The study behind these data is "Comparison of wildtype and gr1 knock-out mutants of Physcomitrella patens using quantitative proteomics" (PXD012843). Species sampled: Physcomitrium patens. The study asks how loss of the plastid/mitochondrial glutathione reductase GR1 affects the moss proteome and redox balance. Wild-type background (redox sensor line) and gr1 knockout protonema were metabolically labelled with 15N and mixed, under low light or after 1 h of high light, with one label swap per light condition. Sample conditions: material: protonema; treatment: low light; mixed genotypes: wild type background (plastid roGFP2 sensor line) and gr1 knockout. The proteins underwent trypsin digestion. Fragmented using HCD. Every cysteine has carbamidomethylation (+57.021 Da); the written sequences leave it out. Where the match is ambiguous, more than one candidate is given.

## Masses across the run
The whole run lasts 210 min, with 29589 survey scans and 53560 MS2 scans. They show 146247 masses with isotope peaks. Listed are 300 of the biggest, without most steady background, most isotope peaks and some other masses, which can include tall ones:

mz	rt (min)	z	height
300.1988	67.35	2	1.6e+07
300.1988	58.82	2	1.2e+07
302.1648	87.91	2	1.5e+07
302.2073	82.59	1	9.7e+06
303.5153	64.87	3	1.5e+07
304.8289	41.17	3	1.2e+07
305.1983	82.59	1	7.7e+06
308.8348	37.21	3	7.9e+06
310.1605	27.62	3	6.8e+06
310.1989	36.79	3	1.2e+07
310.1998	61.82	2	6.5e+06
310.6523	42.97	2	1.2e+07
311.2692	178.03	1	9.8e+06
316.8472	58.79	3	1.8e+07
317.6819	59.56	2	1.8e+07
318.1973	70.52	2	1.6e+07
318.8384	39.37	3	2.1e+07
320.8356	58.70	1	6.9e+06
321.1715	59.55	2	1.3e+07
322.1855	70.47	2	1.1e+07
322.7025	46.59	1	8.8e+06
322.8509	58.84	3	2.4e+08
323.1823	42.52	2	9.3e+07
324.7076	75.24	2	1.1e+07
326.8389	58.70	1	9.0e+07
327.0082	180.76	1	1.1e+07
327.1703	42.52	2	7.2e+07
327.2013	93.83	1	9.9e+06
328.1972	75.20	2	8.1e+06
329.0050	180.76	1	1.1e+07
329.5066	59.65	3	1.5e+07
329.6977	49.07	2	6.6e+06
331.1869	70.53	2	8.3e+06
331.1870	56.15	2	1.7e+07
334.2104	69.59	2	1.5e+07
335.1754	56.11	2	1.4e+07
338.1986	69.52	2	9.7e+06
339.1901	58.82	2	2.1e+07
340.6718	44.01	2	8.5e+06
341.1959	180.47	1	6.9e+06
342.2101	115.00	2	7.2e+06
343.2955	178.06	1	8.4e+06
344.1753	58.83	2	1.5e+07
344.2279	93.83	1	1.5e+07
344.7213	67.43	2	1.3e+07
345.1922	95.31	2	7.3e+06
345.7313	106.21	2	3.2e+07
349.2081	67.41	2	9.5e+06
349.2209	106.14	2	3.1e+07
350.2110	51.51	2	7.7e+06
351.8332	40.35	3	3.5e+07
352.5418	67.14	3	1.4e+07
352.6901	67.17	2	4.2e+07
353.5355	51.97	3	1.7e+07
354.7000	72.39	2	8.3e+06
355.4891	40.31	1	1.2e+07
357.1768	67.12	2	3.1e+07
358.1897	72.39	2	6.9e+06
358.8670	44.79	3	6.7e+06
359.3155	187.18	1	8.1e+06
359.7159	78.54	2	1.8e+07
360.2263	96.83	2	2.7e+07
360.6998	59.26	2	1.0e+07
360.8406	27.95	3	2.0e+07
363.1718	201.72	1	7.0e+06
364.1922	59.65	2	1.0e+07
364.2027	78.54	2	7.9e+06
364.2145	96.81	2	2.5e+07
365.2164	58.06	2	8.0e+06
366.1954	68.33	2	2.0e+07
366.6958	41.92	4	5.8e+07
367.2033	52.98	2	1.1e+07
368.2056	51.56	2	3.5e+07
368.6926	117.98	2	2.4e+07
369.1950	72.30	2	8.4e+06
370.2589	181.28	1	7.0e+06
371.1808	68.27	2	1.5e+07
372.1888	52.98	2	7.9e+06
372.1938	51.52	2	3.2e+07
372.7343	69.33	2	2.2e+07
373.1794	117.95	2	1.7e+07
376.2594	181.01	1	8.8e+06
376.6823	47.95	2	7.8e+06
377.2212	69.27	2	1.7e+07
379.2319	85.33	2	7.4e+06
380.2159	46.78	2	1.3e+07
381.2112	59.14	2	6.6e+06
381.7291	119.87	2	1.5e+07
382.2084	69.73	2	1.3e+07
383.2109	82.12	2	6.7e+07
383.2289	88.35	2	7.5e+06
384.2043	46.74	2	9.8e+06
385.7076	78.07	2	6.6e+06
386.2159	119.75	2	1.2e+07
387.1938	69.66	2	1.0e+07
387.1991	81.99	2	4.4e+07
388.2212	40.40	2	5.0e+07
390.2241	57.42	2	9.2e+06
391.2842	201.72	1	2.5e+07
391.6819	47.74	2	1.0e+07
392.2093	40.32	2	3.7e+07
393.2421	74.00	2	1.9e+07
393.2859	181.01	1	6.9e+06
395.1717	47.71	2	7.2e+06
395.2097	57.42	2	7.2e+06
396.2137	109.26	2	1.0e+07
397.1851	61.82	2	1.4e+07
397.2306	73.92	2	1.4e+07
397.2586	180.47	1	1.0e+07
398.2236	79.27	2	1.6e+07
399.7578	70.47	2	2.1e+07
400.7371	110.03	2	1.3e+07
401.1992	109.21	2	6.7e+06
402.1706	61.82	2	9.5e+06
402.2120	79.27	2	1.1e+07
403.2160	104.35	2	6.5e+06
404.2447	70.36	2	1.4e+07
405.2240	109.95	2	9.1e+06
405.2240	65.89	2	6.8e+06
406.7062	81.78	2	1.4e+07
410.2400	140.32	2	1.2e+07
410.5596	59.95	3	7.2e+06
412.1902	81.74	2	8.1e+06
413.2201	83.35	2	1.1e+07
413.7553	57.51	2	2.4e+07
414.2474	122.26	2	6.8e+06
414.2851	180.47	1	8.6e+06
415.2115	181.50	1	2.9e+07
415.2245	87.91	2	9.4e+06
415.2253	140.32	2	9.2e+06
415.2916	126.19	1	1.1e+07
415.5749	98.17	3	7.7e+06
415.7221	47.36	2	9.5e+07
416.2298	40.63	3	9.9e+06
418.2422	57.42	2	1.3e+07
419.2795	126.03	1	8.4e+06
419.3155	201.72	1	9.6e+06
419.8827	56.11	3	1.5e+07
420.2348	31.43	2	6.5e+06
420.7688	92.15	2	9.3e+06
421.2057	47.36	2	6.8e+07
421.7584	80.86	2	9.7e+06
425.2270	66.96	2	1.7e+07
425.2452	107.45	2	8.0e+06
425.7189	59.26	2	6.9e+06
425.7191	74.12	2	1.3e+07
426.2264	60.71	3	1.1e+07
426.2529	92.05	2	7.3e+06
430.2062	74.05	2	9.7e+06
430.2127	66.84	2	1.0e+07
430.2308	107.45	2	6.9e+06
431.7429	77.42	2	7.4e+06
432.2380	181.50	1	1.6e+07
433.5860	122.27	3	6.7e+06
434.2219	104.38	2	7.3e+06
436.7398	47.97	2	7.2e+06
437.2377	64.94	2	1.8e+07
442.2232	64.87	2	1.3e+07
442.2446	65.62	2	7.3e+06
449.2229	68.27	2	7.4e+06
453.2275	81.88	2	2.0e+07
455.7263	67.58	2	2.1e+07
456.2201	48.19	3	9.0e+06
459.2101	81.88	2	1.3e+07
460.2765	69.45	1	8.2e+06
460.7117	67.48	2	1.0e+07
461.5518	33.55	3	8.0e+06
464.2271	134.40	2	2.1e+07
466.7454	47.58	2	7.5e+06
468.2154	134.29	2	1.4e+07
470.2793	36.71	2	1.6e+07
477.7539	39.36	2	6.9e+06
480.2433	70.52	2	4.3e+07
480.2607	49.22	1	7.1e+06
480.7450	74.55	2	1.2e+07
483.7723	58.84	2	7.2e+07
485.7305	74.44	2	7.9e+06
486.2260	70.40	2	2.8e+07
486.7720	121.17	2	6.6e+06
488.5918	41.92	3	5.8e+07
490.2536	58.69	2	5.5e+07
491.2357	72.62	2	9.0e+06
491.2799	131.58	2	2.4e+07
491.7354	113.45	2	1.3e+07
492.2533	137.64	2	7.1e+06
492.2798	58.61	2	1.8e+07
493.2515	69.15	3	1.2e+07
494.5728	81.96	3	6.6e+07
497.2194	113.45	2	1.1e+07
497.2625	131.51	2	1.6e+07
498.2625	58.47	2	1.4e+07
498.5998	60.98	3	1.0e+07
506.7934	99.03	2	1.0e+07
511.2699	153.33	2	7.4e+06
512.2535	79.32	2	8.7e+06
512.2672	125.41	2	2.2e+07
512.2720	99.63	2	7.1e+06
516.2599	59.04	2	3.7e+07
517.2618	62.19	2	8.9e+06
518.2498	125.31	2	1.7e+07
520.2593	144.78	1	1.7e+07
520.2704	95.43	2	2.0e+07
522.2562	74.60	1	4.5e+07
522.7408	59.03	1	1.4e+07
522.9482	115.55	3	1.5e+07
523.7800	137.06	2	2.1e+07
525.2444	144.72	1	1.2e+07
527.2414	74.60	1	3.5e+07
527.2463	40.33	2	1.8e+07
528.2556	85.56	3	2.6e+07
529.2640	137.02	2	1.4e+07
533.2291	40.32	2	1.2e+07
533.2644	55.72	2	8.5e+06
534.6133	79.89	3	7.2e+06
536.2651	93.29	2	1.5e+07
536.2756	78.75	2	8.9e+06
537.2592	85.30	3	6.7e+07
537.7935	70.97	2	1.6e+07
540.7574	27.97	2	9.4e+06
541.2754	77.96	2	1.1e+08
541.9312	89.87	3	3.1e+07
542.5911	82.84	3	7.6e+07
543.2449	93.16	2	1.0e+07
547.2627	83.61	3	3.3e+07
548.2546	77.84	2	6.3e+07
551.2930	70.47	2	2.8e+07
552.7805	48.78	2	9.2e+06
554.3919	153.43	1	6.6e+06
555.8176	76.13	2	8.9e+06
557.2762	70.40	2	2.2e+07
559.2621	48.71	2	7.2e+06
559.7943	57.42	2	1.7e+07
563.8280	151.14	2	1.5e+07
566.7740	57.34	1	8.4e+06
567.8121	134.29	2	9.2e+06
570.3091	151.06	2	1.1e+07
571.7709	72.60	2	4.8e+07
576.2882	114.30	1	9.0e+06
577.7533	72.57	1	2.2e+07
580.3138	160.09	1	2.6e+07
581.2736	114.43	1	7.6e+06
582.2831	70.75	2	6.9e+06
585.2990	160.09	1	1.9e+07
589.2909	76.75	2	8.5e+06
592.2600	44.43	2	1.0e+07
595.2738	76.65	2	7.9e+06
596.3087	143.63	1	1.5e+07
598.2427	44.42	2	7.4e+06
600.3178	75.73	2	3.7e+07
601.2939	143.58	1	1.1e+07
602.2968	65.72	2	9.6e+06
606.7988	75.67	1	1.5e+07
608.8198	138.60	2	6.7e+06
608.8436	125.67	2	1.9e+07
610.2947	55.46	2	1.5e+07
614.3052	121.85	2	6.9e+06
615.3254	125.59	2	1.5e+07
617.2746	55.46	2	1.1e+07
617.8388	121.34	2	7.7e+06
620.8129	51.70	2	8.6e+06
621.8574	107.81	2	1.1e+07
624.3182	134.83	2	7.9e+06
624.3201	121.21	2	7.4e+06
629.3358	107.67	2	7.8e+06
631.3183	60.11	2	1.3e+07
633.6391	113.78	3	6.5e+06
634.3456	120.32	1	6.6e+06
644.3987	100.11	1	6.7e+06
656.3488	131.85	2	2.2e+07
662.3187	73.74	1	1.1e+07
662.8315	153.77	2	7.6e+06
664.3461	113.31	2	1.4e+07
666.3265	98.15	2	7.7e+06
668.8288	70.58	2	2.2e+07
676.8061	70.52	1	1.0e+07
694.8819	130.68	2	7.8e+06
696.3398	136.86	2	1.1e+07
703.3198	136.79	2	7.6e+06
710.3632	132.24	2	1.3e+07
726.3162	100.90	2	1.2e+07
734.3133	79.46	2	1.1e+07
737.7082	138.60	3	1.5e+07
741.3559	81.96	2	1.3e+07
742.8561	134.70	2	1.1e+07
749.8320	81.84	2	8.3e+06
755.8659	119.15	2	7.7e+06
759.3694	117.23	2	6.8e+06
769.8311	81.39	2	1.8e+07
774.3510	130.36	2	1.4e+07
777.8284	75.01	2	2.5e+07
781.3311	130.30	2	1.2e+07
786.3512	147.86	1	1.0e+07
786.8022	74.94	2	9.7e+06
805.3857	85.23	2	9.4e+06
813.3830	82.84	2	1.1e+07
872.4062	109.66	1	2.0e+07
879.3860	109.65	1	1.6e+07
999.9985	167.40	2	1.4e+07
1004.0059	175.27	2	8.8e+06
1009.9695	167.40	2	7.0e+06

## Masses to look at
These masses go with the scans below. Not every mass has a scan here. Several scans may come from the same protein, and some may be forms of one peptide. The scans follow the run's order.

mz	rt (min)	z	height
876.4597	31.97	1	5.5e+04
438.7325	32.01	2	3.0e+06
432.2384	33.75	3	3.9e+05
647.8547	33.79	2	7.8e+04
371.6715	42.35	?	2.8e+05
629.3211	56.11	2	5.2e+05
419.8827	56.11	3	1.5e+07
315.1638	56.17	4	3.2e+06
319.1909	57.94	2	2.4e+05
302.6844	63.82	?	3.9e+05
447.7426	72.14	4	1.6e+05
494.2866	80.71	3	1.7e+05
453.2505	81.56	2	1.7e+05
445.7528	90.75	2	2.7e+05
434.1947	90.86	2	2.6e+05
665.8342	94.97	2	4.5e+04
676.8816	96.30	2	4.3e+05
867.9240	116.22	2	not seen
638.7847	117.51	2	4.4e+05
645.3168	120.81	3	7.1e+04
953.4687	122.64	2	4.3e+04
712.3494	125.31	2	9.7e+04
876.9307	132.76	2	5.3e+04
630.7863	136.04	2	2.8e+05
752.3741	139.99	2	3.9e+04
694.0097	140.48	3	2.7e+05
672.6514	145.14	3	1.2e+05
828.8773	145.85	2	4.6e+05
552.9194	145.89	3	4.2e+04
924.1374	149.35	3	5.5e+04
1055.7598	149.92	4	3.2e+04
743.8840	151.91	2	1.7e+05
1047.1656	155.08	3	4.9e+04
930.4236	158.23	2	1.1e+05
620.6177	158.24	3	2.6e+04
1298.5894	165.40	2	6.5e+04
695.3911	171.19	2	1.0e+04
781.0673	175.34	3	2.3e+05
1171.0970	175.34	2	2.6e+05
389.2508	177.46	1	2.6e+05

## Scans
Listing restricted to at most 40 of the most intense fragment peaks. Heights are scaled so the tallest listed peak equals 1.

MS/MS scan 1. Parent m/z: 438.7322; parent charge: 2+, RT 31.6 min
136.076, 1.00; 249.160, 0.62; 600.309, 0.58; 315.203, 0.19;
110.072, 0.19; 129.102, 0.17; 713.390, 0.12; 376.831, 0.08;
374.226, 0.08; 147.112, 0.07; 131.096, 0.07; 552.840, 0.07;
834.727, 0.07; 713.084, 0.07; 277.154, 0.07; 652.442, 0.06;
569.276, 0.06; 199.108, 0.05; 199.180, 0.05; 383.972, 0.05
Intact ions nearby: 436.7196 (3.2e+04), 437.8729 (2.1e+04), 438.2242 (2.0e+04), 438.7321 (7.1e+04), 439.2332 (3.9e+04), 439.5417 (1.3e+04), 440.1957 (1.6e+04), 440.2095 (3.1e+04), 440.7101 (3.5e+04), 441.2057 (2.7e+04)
Peak annotations: 147.11 -> y1 +K | 315.20 -> y3 +PA | 600.31 -> y6 +GNN | 713.39 -> y7 +I | 277.15 -> b2 +YI | 129.10 -> y1-18 | 249.16 -> a2 | 136.08 -> imm. Y
Rank 1: YIGNNPAK [0.98]

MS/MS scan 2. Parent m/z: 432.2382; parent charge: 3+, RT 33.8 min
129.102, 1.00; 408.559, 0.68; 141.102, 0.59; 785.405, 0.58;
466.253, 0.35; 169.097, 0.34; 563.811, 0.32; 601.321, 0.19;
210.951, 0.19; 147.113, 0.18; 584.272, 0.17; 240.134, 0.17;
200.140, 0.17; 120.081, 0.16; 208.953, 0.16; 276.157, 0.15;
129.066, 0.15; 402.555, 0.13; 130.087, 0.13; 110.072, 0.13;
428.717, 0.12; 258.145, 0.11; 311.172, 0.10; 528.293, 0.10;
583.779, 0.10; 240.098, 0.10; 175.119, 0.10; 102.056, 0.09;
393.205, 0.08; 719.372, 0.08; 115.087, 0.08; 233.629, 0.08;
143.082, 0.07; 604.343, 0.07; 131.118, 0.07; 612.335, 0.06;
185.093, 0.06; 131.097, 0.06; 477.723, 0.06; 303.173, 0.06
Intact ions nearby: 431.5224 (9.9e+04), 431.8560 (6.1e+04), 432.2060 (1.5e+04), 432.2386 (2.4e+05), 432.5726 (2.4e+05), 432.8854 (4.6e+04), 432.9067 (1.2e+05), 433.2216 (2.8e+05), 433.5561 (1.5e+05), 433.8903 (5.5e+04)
Peak annotations: 147.11 -> y1 +K | 276.16 -> y2 +E | 601.32 -> y5 +PVE | 785.41 -> y7 +PS | 393.21 -> y7^2+ | 528.29 -> y10^2+ +AAK | 563.81 -> y11^2+ +A | 612.34 -> y12^2+ +P | 408.56 -> y12^3+ | 169.10 -> b2 +AP | 240.13 -> b3 +A | 311.17 -> b4 +A | 129.10 -> y1-18 | 130.09 -> y1-17 | 258.15 -> y2-18 | 141.10 -> a2 | 115.09 -> internal AA-28 | 143.08 -> internal AA | 185.09 -> internal PS | 200.14 -> internal AK | 102.06 -> imm. E
Rank 1: APAAAKPSPVEEK [0.99]

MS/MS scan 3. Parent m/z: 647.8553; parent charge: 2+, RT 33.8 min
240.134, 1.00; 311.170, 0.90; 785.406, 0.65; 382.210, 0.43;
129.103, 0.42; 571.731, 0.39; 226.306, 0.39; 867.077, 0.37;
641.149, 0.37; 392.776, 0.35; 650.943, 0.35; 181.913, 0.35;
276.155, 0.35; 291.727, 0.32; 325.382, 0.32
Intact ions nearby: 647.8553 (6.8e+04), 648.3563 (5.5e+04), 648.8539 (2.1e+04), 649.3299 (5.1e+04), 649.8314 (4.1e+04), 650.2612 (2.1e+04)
Same neutral mass as scan 2, at another charge and at about the same time. Recurring here: that scan's b3, b4, y2 and y7.
Peak annotations: 276.16 -> y2 +EK | 785.41 -> y7 | 240.13 -> b3 +APA | 311.17 -> b4 +A | 382.21 -> b5 +A | 129.10 -> y1-18
Rank 1: APAAAKPSPVEEK [0.90]

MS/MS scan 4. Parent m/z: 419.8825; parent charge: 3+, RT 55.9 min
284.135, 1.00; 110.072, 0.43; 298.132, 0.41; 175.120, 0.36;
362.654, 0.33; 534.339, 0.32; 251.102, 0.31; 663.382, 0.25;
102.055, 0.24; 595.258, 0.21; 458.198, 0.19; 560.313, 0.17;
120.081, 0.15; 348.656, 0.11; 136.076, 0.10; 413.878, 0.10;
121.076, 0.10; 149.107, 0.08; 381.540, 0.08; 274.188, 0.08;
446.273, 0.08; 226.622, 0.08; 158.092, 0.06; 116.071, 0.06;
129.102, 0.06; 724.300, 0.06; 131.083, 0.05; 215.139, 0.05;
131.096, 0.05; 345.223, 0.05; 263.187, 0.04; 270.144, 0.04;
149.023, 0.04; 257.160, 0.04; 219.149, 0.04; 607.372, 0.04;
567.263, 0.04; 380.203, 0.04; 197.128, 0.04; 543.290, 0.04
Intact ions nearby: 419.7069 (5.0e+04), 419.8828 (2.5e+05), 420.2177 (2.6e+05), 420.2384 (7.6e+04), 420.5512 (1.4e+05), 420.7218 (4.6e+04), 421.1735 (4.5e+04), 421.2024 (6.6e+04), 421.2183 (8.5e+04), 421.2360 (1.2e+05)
Peak annotations: 175.12 -> y1 +R | 274.19 -> y2 +V | 534.34 -> y4 +LF | 663.38 -> y5 +E | 381.54 -> y9^3+ | 458.20 -> b4 | 595.26 -> b5 +H | 298.13 -> b5^2+ | 724.30 -> b6 +E | 362.65 -> b6^2+ | 158.09 -> y1-17 | 257.16 -> y2-17 | 567.26 -> a5 | 413.88 -> parent-18^3+ | 102.06 -> imm. E | 110.07 -> imm. H | 120.08 -> imm. F
Rank 1: DREGHELFVR [0.99]

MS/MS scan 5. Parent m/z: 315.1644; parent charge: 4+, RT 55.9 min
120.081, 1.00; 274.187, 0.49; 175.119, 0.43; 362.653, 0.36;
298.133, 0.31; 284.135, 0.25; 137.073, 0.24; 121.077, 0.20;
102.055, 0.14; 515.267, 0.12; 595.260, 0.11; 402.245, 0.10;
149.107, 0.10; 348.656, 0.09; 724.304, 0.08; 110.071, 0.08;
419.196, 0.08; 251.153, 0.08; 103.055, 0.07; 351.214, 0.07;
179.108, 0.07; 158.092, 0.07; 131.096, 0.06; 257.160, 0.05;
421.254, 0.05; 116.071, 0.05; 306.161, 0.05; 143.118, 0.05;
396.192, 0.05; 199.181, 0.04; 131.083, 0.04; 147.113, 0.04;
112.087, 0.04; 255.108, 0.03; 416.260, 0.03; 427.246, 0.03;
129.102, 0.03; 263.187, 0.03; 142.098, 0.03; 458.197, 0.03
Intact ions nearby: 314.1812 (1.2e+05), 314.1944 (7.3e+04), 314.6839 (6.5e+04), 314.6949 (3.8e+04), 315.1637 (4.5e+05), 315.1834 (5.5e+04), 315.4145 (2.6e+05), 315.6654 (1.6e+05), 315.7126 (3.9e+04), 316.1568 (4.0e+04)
Same neutral mass as scan 4, in a different charge state and at about the same time. Shared peaks include scan 4's b4, b5, b5^2+, b6, b6^2+, y1 and y2.
Peak annotations: 175.12 -> y1 +R | 274.19 -> y2 +V | 421.25 -> y3 +F | 458.20 -> b4 | 595.26 -> b5 +H | 298.13 -> b5^2+ | 724.30 -> b6 +E | 362.65 -> b6^2+ | 419.20 -> b7^2+ +L | 158.09 -> y1-17 | 257.16 -> y2-17 | 255.11 -> b2-17 | 102.06 -> imm. E | 110.07 -> imm. H | 112.09 -> imm. R-17 | 120.08 -> imm. F
Rank 1: DREGHELFVR [0.99]

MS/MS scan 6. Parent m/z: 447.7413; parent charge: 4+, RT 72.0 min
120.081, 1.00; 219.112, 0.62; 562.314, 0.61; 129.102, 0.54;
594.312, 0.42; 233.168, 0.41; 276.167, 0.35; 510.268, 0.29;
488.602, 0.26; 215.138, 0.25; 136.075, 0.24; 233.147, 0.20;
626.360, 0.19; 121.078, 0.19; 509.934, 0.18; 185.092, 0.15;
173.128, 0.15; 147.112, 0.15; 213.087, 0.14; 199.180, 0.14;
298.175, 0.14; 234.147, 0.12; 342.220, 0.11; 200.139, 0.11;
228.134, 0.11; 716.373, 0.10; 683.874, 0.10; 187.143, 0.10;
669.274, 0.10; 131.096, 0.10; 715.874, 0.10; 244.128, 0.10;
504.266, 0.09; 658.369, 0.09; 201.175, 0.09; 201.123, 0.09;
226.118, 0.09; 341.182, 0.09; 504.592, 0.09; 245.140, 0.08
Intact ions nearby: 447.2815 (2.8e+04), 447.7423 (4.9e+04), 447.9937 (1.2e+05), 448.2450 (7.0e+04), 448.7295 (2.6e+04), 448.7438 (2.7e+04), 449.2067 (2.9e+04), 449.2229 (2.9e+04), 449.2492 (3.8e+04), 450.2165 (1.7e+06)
Peak annotations: 276.17 -> y2 +TR | 594.31 -> y10^2+ | 715.87 -> y12^2+ +DK | 509.93 -> y13^3+ +P | 562.31 -> y10-64^2+ | 683.87 -> y12-64^2+ | 341.18 -> b6-17^2+ | 120.08 -> imm. F | 510.27 -> y13^3+ iso1 | 716.37 -> y12^2+ iso1
Rank 1: IFPDKPITM[Oxidation]RPAETR [0.60]

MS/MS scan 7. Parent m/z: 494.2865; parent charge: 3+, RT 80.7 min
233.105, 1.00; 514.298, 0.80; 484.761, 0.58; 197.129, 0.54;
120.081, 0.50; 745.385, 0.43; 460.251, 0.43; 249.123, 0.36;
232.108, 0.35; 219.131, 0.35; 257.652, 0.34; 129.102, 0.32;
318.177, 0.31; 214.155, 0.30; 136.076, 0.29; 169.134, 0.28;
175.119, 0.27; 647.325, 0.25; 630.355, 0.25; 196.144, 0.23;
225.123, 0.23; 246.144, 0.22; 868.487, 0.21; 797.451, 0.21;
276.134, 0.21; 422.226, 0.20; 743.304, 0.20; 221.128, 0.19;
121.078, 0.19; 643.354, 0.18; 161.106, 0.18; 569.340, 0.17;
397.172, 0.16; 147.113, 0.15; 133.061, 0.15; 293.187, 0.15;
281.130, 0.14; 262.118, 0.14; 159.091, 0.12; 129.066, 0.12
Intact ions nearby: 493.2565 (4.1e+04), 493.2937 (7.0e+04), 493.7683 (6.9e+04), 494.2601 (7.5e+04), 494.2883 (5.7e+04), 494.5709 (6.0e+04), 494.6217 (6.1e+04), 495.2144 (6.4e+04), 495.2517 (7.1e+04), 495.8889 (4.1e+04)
Peak annotations: 147.11 -> y1 +K | 318.18 -> y3 +GN | 514.30 -> y5 +PV | 257.65 -> y5^2+ | 569.34 -> b5 | 797.45 -> b7 +ID | 868.49 -> b8 +A | 129.10 -> y1-18
Rank 1: KIQQAIDAVPVGNK [0.90]

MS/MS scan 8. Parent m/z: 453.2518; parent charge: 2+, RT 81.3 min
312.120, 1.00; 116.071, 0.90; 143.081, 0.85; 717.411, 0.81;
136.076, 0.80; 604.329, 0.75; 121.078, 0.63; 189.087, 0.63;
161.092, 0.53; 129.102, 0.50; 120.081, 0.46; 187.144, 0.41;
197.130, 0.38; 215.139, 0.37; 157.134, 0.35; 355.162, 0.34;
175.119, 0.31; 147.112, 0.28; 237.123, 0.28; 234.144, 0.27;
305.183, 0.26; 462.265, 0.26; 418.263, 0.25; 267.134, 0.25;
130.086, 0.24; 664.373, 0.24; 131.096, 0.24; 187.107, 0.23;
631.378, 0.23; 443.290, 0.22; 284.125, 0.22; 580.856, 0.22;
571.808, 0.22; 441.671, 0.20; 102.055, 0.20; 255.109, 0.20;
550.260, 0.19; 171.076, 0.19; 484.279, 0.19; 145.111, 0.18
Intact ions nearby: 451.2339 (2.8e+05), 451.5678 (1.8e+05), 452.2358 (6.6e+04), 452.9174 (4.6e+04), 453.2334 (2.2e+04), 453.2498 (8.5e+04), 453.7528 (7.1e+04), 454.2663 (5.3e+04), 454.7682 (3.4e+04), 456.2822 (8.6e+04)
Peak annotations: 147.11 -> y1 +K | 234.14 -> y2 +S | 305.18 -> y3 +A | 418.26 -> y4 +L | 604.33 -> y6 +AD | 717.41 -> y7 +L | 189.09 -> b2 +ST | 129.10 -> y1-18 | 130.09 -> y1-17 | 171.08 -> b2-18 | 161.09 -> a2
Rank 1: STLADLASK [0.99]

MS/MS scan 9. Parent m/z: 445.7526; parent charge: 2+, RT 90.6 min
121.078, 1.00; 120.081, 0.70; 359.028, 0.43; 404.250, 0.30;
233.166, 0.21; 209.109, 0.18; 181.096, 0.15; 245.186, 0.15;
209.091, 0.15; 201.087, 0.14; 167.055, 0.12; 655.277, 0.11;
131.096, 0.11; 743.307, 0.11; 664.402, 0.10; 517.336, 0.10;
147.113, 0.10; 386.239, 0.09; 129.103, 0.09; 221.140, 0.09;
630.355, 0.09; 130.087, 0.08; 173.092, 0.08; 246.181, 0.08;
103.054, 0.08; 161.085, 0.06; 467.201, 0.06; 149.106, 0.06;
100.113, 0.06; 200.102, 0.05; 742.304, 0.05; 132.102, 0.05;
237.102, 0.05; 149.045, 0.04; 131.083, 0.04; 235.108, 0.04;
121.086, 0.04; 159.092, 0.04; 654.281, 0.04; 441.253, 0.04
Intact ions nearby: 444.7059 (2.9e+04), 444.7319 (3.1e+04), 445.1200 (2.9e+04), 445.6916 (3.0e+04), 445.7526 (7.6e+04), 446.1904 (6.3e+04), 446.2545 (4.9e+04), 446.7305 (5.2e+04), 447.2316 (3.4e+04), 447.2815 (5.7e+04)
Peak annotations: 147.11 -> y1 +K | 246.18 -> y2 +V | 404.25 -> y4 +GT | 517.34 -> y5 +I | 664.40 -> y6 +F | 129.10 -> y1-18 | 130.09 -> y1-17 | 386.24 -> y4-18 | 209.09 -> b2-18 | 120.08 -> imm. F
Rank 1: EPFIGTVK [0.95]

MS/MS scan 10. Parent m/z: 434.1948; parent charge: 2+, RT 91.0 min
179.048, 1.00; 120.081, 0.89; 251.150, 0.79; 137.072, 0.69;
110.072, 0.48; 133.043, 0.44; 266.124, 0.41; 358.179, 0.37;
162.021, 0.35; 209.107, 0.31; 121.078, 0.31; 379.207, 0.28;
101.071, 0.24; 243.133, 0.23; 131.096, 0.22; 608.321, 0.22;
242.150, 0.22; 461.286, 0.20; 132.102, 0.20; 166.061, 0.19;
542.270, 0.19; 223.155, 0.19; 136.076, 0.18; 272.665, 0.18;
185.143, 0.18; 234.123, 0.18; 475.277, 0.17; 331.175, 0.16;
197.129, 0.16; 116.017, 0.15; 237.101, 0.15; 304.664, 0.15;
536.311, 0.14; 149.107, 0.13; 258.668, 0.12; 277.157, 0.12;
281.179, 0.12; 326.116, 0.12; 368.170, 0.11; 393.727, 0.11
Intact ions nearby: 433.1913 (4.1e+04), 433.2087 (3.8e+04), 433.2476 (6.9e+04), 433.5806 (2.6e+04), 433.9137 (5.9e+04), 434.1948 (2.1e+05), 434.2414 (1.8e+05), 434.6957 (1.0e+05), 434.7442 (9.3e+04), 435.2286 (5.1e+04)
Peak annotations: 179.05 -> y1 +C | 326.12 -> y2 +F | 266.12 -> b3 +GAH | 379.21 -> b4 +I | 542.27 -> b5 +Y | 101.07 -> a2 | 110.07 -> imm. H | 120.08 -> imm. F | 133.04 -> imm. C(cam) | 136.08 -> imm. Y
Rank 1: GAHIYFC [0.95]

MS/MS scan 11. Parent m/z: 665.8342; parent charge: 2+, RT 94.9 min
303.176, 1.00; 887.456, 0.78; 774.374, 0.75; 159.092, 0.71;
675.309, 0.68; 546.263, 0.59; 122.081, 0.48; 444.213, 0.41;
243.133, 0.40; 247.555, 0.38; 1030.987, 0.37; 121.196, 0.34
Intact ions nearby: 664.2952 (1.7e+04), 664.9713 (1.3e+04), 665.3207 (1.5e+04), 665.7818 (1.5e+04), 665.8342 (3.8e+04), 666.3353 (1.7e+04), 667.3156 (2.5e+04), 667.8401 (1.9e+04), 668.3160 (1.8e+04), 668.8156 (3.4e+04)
Peak annotations: 303.18 -> y2 +QR | 546.26 -> y5 +AGD | 675.31 -> y6 +E | 774.37 -> y7 +V | 887.46 -> y8 +L | 444.21 -> b5 | 243.13 -> internal EL
Rank 1: GGSELLVEAGDQR [0.90]

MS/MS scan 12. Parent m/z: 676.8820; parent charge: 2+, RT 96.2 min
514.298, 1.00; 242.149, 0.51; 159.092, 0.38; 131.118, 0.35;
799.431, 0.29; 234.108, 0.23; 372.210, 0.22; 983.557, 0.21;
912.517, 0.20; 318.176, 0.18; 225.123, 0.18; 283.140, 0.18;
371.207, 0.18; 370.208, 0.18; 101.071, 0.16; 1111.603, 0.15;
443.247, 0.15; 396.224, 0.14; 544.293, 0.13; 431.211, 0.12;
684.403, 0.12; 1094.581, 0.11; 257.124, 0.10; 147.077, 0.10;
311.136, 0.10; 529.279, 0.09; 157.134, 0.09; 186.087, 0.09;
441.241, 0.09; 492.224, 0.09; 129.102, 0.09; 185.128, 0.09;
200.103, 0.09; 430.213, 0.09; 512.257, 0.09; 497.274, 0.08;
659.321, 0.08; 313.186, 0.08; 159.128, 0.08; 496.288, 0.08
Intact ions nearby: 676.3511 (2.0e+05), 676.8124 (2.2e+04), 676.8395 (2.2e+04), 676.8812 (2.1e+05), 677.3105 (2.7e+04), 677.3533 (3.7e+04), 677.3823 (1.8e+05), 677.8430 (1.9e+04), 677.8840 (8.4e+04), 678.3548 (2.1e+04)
Compared with scan 7, this peptide measures about 128.09 Da lighter. Recurring here: scan 7's y3 and y5. Moved by the same mass: that scan's b5 to 441.24 (b4 here).
Peak annotations: 318.18 -> y3 +GNK | 514.30 -> y5 +PV | 684.40 -> y7 +AV | 799.43 -> y8 +D | 912.52 -> y9 +I | 983.56 -> y10 +A | 1111.60 -> y11 +Q | 242.15 -> b2 +IQ | 370.21 -> b3 +Q | 441.24 -> b4 +A | 129.10 -> y1-18 | 497.27 -> y5-17 | 1094.58 -> y11-17 | 225.12 -> b2-17 | 157.13 -> internal AI-28 | 185.13 -> internal AI | 200.10 -> internal QA | 257.12 -> internal QQ | 313.19 -> internal QAI | 101.07 -> imm. Q
Rank 1: IQQAIDAVPVGNK [0.99]

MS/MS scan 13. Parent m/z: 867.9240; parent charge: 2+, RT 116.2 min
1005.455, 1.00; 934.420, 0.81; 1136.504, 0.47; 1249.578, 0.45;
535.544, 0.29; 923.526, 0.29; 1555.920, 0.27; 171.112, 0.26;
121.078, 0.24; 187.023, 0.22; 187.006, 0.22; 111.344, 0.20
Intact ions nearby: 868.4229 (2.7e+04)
Peak annotations: 934.42 -> y9 | 1005.46 -> y10 +A | 1136.50 -> y11 +M | 1249.58 -> y12 +L | 171.11 -> b2 +AV
Rank 1: AVVSELMAGSAESQEAR [0.90]

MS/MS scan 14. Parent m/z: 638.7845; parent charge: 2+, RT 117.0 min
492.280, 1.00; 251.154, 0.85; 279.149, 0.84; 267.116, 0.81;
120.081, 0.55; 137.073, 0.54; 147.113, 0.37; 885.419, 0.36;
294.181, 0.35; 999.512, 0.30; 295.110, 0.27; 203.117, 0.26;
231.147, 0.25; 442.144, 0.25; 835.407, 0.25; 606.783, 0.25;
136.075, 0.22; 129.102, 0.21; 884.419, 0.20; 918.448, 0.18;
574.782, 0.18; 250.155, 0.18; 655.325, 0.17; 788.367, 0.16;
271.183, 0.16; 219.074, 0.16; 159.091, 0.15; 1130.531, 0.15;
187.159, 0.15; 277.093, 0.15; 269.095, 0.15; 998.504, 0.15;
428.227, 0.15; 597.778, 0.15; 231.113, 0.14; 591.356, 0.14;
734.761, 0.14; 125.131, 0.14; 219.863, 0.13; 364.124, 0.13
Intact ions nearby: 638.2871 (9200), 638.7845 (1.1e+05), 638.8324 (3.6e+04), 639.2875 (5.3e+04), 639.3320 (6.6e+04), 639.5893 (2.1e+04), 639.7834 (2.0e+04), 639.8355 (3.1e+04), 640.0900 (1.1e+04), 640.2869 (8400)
Peak annotations: 147.11 -> y1 +K | 294.18 -> y2 +F | 492.28 -> y4 +PT | 591.36 -> y5 +V | 835.41 -> y7 +ED | 295.11 -> b2 +M[Oxidation]F | 442.14 -> b3 +M[Oxidation] | 129.10 -> y1-18 | 918.45 -> y8-64 | 231.11 -> b2-64 | 267.12 -> a2 | 606.78 -> parent-64^2+ | 120.08 -> imm. F
Rank 1: M[Oxidation]FM[Oxidation]EDVPTFK [0.99]

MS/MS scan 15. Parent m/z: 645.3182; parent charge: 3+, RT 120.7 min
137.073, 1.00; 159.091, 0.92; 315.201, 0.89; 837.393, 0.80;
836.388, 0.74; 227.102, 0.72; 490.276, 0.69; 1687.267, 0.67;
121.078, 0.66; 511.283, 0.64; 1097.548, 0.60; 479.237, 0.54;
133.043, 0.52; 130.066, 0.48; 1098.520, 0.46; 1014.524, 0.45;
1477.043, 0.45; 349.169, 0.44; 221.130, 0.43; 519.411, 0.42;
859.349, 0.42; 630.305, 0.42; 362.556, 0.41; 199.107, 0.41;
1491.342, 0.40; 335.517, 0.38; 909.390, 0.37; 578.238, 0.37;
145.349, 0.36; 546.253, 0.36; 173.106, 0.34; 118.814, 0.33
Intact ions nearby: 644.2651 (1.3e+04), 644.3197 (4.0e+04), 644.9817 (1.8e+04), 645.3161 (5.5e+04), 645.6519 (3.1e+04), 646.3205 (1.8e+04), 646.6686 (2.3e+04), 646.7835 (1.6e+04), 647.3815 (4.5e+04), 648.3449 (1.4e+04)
Peak annotations: 315.20 -> y3 +PAK | 630.31 -> y6 +AED | 1097.55 -> y10 | 490.28 -> b4 | 836.39 -> b6 +WC | 133.04 -> imm. C(cam) | 159.09 -> imm. W | 837.39 -> b6 iso1
Rank 1: RAVYWCPELQAEDPAK with an M+1 precursor [0.70]

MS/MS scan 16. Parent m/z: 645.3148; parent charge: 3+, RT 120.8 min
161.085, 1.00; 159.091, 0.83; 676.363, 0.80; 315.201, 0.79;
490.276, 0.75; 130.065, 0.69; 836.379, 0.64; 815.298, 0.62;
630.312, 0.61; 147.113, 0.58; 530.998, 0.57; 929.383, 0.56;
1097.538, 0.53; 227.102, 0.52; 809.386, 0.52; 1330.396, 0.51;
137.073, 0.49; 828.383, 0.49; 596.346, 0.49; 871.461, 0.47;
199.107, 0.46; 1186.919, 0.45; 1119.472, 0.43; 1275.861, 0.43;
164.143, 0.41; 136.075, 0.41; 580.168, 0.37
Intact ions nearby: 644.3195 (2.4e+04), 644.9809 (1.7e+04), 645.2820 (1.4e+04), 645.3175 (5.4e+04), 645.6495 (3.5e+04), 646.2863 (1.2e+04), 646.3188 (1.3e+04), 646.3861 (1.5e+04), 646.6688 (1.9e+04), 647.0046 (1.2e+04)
Peak annotations: 147.11 -> y1 +K | 315.20 -> y3 +PA | 630.31 -> y6 +AED | 871.46 -> y8 +LQ | 1097.54 -> y10 +PE | 490.28 -> b4 | 676.36 -> b5 +W | 836.38 -> b6 +C | 199.11 -> internal PE-28 | 227.10 -> internal PE | 136.08 -> imm. Y | 159.09 -> imm. W
Rank 1: RAVYWCPELQAEDPAK with an M+1 precursor [0.90]

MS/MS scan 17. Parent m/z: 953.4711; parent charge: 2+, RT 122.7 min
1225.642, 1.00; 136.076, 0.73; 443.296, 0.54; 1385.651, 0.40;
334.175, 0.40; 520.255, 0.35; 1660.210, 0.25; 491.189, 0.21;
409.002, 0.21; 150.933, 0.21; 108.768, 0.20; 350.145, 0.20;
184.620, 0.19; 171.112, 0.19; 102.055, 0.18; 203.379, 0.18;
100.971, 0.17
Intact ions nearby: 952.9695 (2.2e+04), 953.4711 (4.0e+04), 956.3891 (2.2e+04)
Peak annotations: 443.30 -> y4 | 1225.64 -> y11 | 171.11 -> b2 +AV | 334.18 -> b3 +Y | 520.26 -> b4 +W | 102.06 -> imm. E | 136.08 -> imm. Y
Rank 1: AVYWCPELQAEDPAKK with an M+1 precursor [0.90]

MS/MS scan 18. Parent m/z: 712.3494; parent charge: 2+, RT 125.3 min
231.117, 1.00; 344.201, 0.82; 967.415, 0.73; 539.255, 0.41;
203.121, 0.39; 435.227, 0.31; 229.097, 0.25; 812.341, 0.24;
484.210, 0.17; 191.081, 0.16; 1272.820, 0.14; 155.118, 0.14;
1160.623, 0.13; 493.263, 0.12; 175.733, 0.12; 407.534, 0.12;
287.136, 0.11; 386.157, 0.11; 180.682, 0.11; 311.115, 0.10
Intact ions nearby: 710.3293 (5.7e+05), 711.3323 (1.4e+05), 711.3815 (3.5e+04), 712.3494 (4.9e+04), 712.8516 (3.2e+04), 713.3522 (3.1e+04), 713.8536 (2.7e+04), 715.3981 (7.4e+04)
Peak annotations: 539.26 -> y5 | 967.42 -> y9 | 484.21 -> y9^2+ | 231.12 -> b2 +VM | 344.20 -> b3 +L | 203.12 -> a2 | 287.14 -> internal NAT
Rank 1: VMLLPESDPNATH [0.90]

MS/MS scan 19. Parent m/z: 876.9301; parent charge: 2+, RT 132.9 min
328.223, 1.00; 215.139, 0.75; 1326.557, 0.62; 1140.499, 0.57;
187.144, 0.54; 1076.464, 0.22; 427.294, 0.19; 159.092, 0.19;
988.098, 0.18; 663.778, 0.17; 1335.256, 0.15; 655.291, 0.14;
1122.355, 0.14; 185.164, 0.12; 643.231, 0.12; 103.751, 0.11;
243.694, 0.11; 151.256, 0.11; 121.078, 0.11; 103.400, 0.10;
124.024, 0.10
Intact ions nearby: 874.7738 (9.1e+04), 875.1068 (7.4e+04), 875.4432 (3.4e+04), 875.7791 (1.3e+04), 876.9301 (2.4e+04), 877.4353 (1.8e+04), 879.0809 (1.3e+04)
Peak annotations: 1140.50 -> y12 | 1326.56 -> y13 +W | 663.78 -> y13^2+ | 215.14 -> b2 +TI | 328.22 -> b3 +L | 427.29 -> b4 +V | 187.14 -> a2 | 159.09 -> imm. W
Rank 1: TILVWGDTAEM[Oxidation]AGGTSK [0.90]

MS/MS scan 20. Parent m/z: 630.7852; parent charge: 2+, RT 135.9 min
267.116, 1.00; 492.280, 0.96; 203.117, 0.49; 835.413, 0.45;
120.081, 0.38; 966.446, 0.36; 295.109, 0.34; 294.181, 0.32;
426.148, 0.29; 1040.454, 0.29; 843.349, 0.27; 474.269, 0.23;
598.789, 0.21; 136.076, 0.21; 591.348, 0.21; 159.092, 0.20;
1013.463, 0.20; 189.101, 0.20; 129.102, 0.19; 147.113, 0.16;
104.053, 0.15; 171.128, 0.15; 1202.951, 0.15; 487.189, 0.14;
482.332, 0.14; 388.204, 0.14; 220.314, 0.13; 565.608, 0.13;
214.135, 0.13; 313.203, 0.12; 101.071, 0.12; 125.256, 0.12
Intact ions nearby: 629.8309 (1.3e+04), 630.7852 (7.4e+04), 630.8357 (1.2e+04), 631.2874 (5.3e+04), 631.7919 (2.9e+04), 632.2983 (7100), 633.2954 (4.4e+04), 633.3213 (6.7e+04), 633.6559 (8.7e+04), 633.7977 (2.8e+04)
Relative to scan 14, this peptide measures about 16.00 Da lighter. Recurring here: scan 14's b2, y1, y2, y4, y5 and y7. Shifted by that mass: that scan's b3 to 426.15.
Peak annotations: 147.11 -> y1 +K | 294.18 -> y2 +F | 492.28 -> y4 +PT | 591.35 -> y5 +V | 835.41 -> y7 +ED | 966.45 -> y8 +M | 295.11 -> b2 +M[Oxidation]F | 426.15 -> b3 +M | 129.10 -> y1-18 | 474.27 -> y4-18 | 267.12 -> a2 | 104.05 -> imm. M | 120.08 -> imm. F
Rank 1: M[Oxidation]FMEDVPTFK [0.99]

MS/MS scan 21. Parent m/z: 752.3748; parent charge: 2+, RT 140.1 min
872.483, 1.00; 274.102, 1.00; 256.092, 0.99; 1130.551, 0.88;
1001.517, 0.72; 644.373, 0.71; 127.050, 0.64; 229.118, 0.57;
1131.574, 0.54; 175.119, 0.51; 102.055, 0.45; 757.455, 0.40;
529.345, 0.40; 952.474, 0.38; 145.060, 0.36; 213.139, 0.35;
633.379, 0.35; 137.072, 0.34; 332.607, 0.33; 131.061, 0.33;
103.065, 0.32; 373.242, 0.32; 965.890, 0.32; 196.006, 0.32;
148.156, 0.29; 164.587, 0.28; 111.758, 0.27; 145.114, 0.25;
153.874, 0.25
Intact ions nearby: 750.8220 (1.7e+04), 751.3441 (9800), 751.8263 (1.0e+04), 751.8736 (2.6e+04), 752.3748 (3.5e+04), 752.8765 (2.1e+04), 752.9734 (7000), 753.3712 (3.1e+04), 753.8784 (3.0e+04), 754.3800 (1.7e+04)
Peak annotations: 175.12 -> y1 +R | 529.35 -> y5 | 644.37 -> y6 +D | 757.46 -> y7 +I | 872.48 -> y8 +D | 1001.52 -> y9 +E | 1130.55 -> y10 +E | 145.06 -> b2 +GS | 274.10 -> b3 +E | 127.05 -> b2-18 | 256.09 -> b3-18 | 229.12 -> internal EV | 102.06 -> imm. E
Rank 1: GSEVEEDIDVALAR with an M+1 precursor [0.99]

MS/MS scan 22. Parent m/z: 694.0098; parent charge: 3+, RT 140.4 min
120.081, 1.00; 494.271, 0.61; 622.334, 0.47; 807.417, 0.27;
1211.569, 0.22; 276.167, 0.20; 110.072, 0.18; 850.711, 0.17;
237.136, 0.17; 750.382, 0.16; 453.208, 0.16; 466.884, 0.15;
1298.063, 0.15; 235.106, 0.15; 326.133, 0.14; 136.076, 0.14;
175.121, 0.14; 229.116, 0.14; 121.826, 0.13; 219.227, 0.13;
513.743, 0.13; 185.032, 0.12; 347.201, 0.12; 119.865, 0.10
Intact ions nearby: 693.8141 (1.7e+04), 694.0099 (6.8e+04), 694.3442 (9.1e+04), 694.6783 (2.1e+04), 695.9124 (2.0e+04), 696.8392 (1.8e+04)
Peak annotations: 175.12 -> y1 +R | 276.17 -> y2 +T | 347.20 -> y3 +A | 494.27 -> y4 +F | 622.33 -> y5 +Q | 750.38 -> y6 +Q | 807.42 -> y7 +G | 1211.57 -> y11 | 237.14 -> internal HV | 453.21 -> internal HVTD | 110.07 -> imm. H | 120.08 -> imm. F
Rank 1: GSFDIIHVTDSTGQQFATR [0.90]

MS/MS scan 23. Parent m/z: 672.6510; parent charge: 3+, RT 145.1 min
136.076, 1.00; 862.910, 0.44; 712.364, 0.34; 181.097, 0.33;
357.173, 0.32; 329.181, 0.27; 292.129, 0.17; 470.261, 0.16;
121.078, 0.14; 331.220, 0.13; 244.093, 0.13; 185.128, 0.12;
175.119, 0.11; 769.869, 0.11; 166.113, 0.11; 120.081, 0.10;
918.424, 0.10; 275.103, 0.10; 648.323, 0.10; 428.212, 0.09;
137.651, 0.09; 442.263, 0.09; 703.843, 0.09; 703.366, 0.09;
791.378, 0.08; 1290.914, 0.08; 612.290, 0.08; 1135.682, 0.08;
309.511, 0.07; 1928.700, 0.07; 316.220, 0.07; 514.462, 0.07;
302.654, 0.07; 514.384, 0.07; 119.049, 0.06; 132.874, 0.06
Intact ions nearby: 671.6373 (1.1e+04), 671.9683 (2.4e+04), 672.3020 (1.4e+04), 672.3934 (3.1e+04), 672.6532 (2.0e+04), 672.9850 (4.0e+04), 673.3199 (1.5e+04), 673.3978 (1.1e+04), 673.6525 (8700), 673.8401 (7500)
Peak annotations: 175.12 -> y1 +R | 331.22 -> y2 +R | 166.11 -> y2^2+ | 648.32 -> y10^2+ | 712.36 -> y11^2+ +Q | 769.87 -> y12^2+ +D | 862.91 -> y13^2+ +W | 292.13 -> b2 +YQ | 703.84 -> y11-17^2+ | 918.42 -> y14-17^2+ | 275.10 -> b2-17 | 244.09 -> internal DQ | 120.08 -> imm. F | 136.08 -> imm. Y
Rank 1: YQWDQGFFQQEIDRR [0.90]

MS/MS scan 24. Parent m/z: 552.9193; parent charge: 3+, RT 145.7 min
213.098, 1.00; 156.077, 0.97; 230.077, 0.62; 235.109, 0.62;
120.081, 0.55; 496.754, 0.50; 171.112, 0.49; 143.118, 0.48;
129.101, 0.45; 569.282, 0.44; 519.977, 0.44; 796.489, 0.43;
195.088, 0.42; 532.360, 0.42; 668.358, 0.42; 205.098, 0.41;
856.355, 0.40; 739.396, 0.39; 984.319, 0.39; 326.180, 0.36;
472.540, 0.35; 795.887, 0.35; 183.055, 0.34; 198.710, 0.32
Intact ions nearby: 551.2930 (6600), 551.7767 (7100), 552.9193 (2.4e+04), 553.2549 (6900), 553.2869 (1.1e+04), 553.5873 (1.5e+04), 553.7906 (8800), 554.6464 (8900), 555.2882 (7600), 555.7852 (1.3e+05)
Peak annotations: 156.08 -> y1 +H | 213.10 -> y2 +G | 326.18 -> y3 +L | 569.28 -> y5 +GW | 668.36 -> y6 +V | 739.40 -> y7 +A | 195.09 -> y2-18 | 230.08 -> internal GDG
Rank 1: AGAM[Oxidation]DNGDGIAVGWLGH [0.90]

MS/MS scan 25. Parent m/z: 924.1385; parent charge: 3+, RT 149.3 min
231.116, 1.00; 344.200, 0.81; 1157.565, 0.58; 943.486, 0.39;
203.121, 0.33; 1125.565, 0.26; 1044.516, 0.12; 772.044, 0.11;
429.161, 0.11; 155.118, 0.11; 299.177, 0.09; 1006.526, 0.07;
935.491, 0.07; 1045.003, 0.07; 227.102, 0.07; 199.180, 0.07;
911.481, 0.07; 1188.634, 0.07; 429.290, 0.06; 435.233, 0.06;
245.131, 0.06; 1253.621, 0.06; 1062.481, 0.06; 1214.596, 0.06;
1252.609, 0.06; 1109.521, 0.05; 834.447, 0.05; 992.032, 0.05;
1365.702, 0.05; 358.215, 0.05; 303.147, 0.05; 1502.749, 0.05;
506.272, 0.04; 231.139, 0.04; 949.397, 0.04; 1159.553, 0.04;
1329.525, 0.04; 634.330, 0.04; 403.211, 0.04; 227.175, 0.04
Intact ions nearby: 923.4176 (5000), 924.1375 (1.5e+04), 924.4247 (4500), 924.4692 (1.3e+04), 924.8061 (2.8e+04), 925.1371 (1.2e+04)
Compared with scan 18, this peptide measures about 1346.71 Da heavier. The peaks in common include that scan's b2 and b3. Shifted by that mass, divided by the ion's charge: that scan's y9^2+ to 1157.57 (y22^2+ here).
Peak annotations: 435.23 -> y3 +PYR | 506.27 -> y4 +A | 834.45 -> y8 | 935.49 -> y9 +T | 1006.53 -> y10 +A | 1365.70 -> y13 +IM[Oxidation]V | 1502.75 -> y14 +H | 943.49 -> y18^2+ | 1044.52 -> y20^2+ +SD | 1157.57 -> y22^2+ +PE | 231.12 -> b2 +VM | 344.20 -> b3 +L | 245.13 -> y4-17^2+ | 1188.63 -> y12-64 | 911.48 -> y18-64^2+ | 1125.57 -> y22-64^2+ | 203.12 -> a2 | 199.18 -> internal LL-28 | 227.10 -> internal PE | 227.18 -> internal LL | 358.22 -> internal MLL | 429.16 -> internal PESD | 634.33 -> internal PNATHI
Rank 1: VMLLPESDPNATHIM[Oxidation]VATGTGIAPYR [0.90]

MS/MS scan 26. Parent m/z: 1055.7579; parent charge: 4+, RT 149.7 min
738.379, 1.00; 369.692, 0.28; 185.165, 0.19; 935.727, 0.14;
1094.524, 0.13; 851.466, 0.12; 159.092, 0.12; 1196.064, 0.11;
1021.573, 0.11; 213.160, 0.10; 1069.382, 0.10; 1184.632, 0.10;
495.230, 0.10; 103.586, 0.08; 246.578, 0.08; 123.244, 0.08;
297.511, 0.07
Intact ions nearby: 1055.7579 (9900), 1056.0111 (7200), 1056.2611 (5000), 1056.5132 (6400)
Peak annotations: 738.38 -> y7 | 369.69 -> y7^2+ | 851.47 -> y8 +I | 1021.57 -> y10 +GI | 1184.63 -> y11 +Y | 213.16 -> b2 +IV | 1094.52 -> b21^2+ | 185.17 -> a2 | 159.09 -> imm. W
Rank 1: IVGPNATGETCHIVIDHGGQMPYWEGQSYGIIPPGENPK with an M+1 precursor [0.55]

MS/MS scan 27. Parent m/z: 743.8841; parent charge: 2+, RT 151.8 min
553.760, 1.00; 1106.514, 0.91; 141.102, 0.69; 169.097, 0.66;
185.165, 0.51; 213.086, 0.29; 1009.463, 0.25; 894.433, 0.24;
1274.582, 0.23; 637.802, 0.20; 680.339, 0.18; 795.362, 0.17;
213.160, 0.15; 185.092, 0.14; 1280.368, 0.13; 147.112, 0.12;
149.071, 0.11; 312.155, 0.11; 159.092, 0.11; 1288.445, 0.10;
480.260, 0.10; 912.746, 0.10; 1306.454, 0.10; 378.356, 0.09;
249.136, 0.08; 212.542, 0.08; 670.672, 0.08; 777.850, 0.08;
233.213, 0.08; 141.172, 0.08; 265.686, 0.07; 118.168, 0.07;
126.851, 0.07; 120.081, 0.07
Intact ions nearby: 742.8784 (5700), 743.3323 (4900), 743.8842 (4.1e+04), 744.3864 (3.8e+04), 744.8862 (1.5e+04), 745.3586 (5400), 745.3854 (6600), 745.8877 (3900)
Peak annotations: 147.11 -> y1 +K | 480.26 -> y3 +FW | 680.34 -> y5 +AE | 795.36 -> y6 +D | 894.43 -> y7 +V | 1009.46 -> y8 +D | 1106.51 -> y9 +P | 553.76 -> y9^2+ | 1274.58 -> y11 +PA | 637.80 -> y11^2+ | 213.16 -> b2 +IV | 185.17 -> a2 | 141.10 -> internal PA-28 | 169.10 -> internal PA | 185.09 -> internal PD-28 | 213.09 -> internal PD | 312.16 -> internal PDV | 120.08 -> imm. F | 159.09 -> imm. W
Rank 1: IVPAPDVDAEFWK [0.99]

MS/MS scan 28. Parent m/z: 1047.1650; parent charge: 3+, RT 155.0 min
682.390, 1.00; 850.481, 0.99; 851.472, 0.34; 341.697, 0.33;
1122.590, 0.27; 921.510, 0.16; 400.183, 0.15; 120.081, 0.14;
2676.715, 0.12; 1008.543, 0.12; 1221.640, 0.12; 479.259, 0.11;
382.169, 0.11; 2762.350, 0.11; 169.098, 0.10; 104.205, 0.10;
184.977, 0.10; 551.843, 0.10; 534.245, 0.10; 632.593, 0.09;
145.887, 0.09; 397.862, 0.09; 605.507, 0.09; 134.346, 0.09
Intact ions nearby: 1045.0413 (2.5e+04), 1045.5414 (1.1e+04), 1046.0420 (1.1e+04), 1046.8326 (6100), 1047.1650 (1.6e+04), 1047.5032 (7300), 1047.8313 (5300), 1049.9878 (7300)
Peak annotations: 682.39 -> y8 | 341.70 -> y8^2+ | 850.48 -> y10 +PA | 921.51 -> y11 +A | 1008.54 -> y12 +S | 1122.59 -> y13 +N | 1221.64 -> y14 +V | 400.18 -> b5-18 | 169.10 -> internal AP | 479.26 -> internal PPGGAV | 120.08 -> imm. F
Rank 1: SASTAVESDNFLATDCTFVNSAPAPPGGAVGK with an M+1 precursor [0.60]

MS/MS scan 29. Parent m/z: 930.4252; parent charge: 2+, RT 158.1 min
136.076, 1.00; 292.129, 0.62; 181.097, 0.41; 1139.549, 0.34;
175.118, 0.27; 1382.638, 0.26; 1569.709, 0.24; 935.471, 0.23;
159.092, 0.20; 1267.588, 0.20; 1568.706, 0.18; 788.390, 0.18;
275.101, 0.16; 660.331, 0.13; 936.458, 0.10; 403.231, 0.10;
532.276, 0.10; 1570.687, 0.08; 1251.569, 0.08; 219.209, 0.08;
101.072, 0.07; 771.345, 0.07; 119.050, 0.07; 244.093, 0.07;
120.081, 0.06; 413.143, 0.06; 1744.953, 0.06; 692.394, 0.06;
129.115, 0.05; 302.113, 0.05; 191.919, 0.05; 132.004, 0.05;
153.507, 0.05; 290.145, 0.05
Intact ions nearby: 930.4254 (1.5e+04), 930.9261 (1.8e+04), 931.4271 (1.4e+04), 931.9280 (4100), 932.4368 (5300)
Peak annotations: 175.12 -> y1 +R | 290.15 -> y2 +D | 403.23 -> y3 +I | 532.28 -> y4 +E | 660.33 -> y5 +Q | 788.39 -> y6 +Q | 935.47 -> y7 +F | 1139.55 -> y9 +GF | 1267.59 -> y10 +Q | 1382.64 -> y11 +D | 1568.71 -> y12 +W | 292.13 -> b2 +YQ | 1570.69 -> b12 | 275.10 -> b2-17 | 244.09 -> internal DQ | 302.11 -> internal WD | 101.07 -> imm. Q | 120.08 -> imm. F | 129.12 -> imm. R | 136.08 -> imm. Y | 159.09 -> imm. W | 1569.71 -> y12 iso1
Rank 1: YQWDQGFFQQEIDR [0.99]

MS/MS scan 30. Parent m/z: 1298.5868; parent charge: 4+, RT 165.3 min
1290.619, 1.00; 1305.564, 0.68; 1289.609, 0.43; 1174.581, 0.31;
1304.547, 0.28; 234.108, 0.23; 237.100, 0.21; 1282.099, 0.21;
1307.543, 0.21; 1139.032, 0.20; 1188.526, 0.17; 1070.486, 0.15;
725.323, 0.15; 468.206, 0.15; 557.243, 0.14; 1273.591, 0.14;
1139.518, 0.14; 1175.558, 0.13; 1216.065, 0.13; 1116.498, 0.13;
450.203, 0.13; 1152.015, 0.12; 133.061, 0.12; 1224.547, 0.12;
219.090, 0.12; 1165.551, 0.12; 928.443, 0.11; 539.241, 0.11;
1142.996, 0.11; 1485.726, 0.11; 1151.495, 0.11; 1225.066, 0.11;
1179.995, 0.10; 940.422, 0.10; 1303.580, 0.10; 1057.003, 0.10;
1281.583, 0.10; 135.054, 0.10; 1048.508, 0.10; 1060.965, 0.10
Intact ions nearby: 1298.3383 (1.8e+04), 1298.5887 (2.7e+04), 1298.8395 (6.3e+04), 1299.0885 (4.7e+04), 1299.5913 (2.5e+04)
Peak annotations: none made
Rank 1: no confident match

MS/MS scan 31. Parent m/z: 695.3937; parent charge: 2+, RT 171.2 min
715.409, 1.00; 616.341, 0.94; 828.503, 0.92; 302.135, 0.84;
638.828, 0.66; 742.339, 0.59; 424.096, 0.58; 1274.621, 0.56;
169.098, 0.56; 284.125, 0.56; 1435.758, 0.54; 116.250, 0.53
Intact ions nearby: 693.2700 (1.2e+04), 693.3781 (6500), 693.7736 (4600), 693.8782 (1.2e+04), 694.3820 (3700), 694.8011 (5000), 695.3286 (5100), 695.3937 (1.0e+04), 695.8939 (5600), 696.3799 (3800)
Peak annotations: 616.34 -> y6 | 715.41 -> y7 +V | 828.50 -> y8 +L | 302.14 -> b3 +DSV | 284.13 -> b3-18
Rank 1: DSVLFLVDGAVVR [0.90]

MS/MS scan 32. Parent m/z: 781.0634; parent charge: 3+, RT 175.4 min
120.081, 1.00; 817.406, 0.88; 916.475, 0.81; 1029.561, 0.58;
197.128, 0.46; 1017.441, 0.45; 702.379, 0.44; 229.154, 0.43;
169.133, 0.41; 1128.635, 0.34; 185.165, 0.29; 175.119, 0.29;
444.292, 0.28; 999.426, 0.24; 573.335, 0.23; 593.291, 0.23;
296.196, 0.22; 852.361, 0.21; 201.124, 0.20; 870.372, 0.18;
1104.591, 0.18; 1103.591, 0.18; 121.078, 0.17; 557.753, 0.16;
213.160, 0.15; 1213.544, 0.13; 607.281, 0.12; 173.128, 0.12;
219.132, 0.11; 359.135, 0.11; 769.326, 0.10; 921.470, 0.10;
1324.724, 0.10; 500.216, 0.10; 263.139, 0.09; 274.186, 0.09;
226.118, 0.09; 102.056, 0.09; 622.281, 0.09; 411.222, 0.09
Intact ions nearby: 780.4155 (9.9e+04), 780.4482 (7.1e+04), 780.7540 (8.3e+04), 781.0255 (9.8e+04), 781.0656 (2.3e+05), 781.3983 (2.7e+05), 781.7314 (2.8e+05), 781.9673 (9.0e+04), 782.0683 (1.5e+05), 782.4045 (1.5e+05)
Peak annotations: 175.12 -> y1 +R | 274.19 -> y2 +V | 444.29 -> y4 +GI | 573.34 -> y5 +E | 702.38 -> y6 +E | 817.41 -> y7 +D | 916.48 -> y8 +V | 1029.56 -> y9 +L | 1128.64 -> y10 +V | 769.33 -> b6 | 870.37 -> b7 +T | 1017.44 -> b8 +F | 1213.54 -> b10 +PV | 852.36 -> b7-18 | 999.43 -> b8-18 | 169.13 -> internal PV-28 | 185.17 -> internal VL-28 | 197.13 -> internal PV | 213.16 -> internal VL | 296.20 -> internal PVV | 102.06 -> imm. E | 120.08 -> imm. F
Rank 1: M[Oxidation]PTFFETFPVVLVDEEGIVR [0.98]

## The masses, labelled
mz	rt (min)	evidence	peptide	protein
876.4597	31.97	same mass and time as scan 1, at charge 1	YIGNNPAK	psbB
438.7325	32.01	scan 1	YIGNNPAK	psbB
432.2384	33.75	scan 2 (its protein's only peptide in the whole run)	APAAAKPSPVEEK	Dihydrolipoamide acetyltransferase component of pyruvate dehydrogenase complex (A0A2K1JML4) (rests on one peptide)
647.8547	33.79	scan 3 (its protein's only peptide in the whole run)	APAAAKPSPVEEK	Dihydrolipoamide acetyltransferase component of pyruvate dehydrogenase complex (A0A2K1JML4) (rests on one peptide)
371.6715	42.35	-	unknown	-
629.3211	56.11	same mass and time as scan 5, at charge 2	DREGHELFVR	psbB
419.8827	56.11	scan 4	DREGHELFVR	psbB
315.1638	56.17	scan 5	DREGHELFVR	psbB
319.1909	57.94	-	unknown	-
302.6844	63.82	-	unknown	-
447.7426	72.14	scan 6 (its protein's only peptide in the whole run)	IFPDKPITM[Oxidation]RPAETR (uncertain)	rpl16, if the peptide is right (rests on one peptide)
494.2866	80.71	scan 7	KIQQAIDAVPVGNK	pectinesterase (A0A2K1IXQ5)
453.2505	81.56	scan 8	STLADLASK	Peptidyl-prolyl cis-trans isomerase (A9TJ01)
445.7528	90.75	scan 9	EPFIGTVK	Ferredoxin--NADP reductase, chloroplastic (A9SX66)
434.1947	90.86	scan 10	GAHIYFC	Ferredoxin--NADP reductase, chloroplastic (A9SX66)
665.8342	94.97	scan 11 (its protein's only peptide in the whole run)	GGSELLVEAGDQR	Anion-transporting ATPase-like domain-containing protein (A0A2K1KF01) (rests on one peptide)
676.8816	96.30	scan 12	IQQAIDAVPVGNK	pectinesterase (A0A2K1IXQ5)
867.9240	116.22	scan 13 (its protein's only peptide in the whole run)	AVVSELMAGSAESQEAR	MI domain-containing protein (A0A2K1IAX4) (rests on one peptide)
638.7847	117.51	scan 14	M[Oxidation]FM[Oxidation]EDVPTFK	Ferredoxin--NADP reductase, chloroplastic (A9SX66)
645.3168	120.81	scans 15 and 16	RAVYWCPELQAEDPAK with an M+1 precursor	Ferredoxin--NADP reductase, chloroplastic (A9SX66)
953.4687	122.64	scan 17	AVYWCPELQAEDPAKK with an M+1 precursor	Ferredoxin--NADP reductase, chloroplastic (A9SX66)
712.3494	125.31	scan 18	VMLLPESDPNATH	Ferredoxin--NADP reductase, chloroplastic (A9SX66)
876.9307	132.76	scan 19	TILVWGDTAEM[Oxidation]AGGTSK	pectinesterase (A0A2K1IXQ5)
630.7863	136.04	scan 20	M[Oxidation]FMEDVPTFK	Ferredoxin--NADP reductase, chloroplastic (A9SX66)
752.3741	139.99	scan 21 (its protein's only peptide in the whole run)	GSEVEEDIDVALAR with an M+1 precursor	CYTH domain-containing protein (A9TJ17) (rests on one peptide)
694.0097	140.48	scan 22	GSFDIIHVTDSTGQQFATR	a variant or close relative of 40S ribosomal protein S4 (A0A2K1KCW3)
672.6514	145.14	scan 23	YQWDQGFFQQEIDRR	psbB
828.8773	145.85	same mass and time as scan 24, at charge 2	AGAM[Oxidation]DNGDGIAVGWLGH	psbB
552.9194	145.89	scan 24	AGAM[Oxidation]DNGDGIAVGWLGH	psbB
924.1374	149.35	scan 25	VMLLPESDPNATHIM[Oxidation]VATGTGIAPYR	Ferredoxin--NADP reductase, chloroplastic (A9SX66)
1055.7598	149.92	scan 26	IVGPNATGETCHIVIDHGGQMPYWEGQSYGIIPPGENPK with an M+1 precursor (uncertain)	Ferredoxin--NADP reductase, chloroplastic (A9SX66), if the peptide is right
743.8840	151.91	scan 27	IVPAPDVDAEFWK	Sugar phosphate transporter domain-containing protein (A0A2K1JQU0)
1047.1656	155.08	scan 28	SASTAVESDNFLATDCTFVNSAPAPPGGAVGK with an M+1 precursor (uncertain)	pectinesterase (A0A2K1IXQ5), if the peptide is right
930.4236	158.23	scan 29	YQWDQGFFQQEIDR	psbB
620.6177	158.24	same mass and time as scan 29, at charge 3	YQWDQGFFQQEIDR	psbB
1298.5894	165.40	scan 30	unknown	-
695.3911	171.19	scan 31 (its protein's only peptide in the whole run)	DSVLFLVDGAVVR	xth1 (rests on one peptide)
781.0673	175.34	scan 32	M[Oxidation]PTFFETFPVVLVDEEGIVR	psbB
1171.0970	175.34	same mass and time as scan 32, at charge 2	M[Oxidation]PTFFETFPVVLVDEEGIVR	psbB
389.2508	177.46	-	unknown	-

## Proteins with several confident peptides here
- Scans 1, 4, 5, 23, 24, 29 and 32: 6 peptides of Photosystem II CP47 reaction center protein (psbB, Q6YXM8). These scans cover residues 273-287, 314-321, 327-343, 348-357 and 359-378 of its 512 residues.
- Scans 7, 12 and 19: 3 peptides of pectinesterase (LOC112296037, A0A2K1IXQ5). These scans cover residues 88-101 and 135-151 of its 367 residues. Scan 28 may belong here too.
- Scans 9, 10, 14, 16, 17, 18, 20 and 25: 7 peptides of Ferredoxin--NADP reductase, chloroplastic (LOC112286667, A9SX66). These scans cover residues 94-101, 177-193, 218-243, 249-258 and 330-336 of its 378 residues. Scans 15 and 26 may belong here too.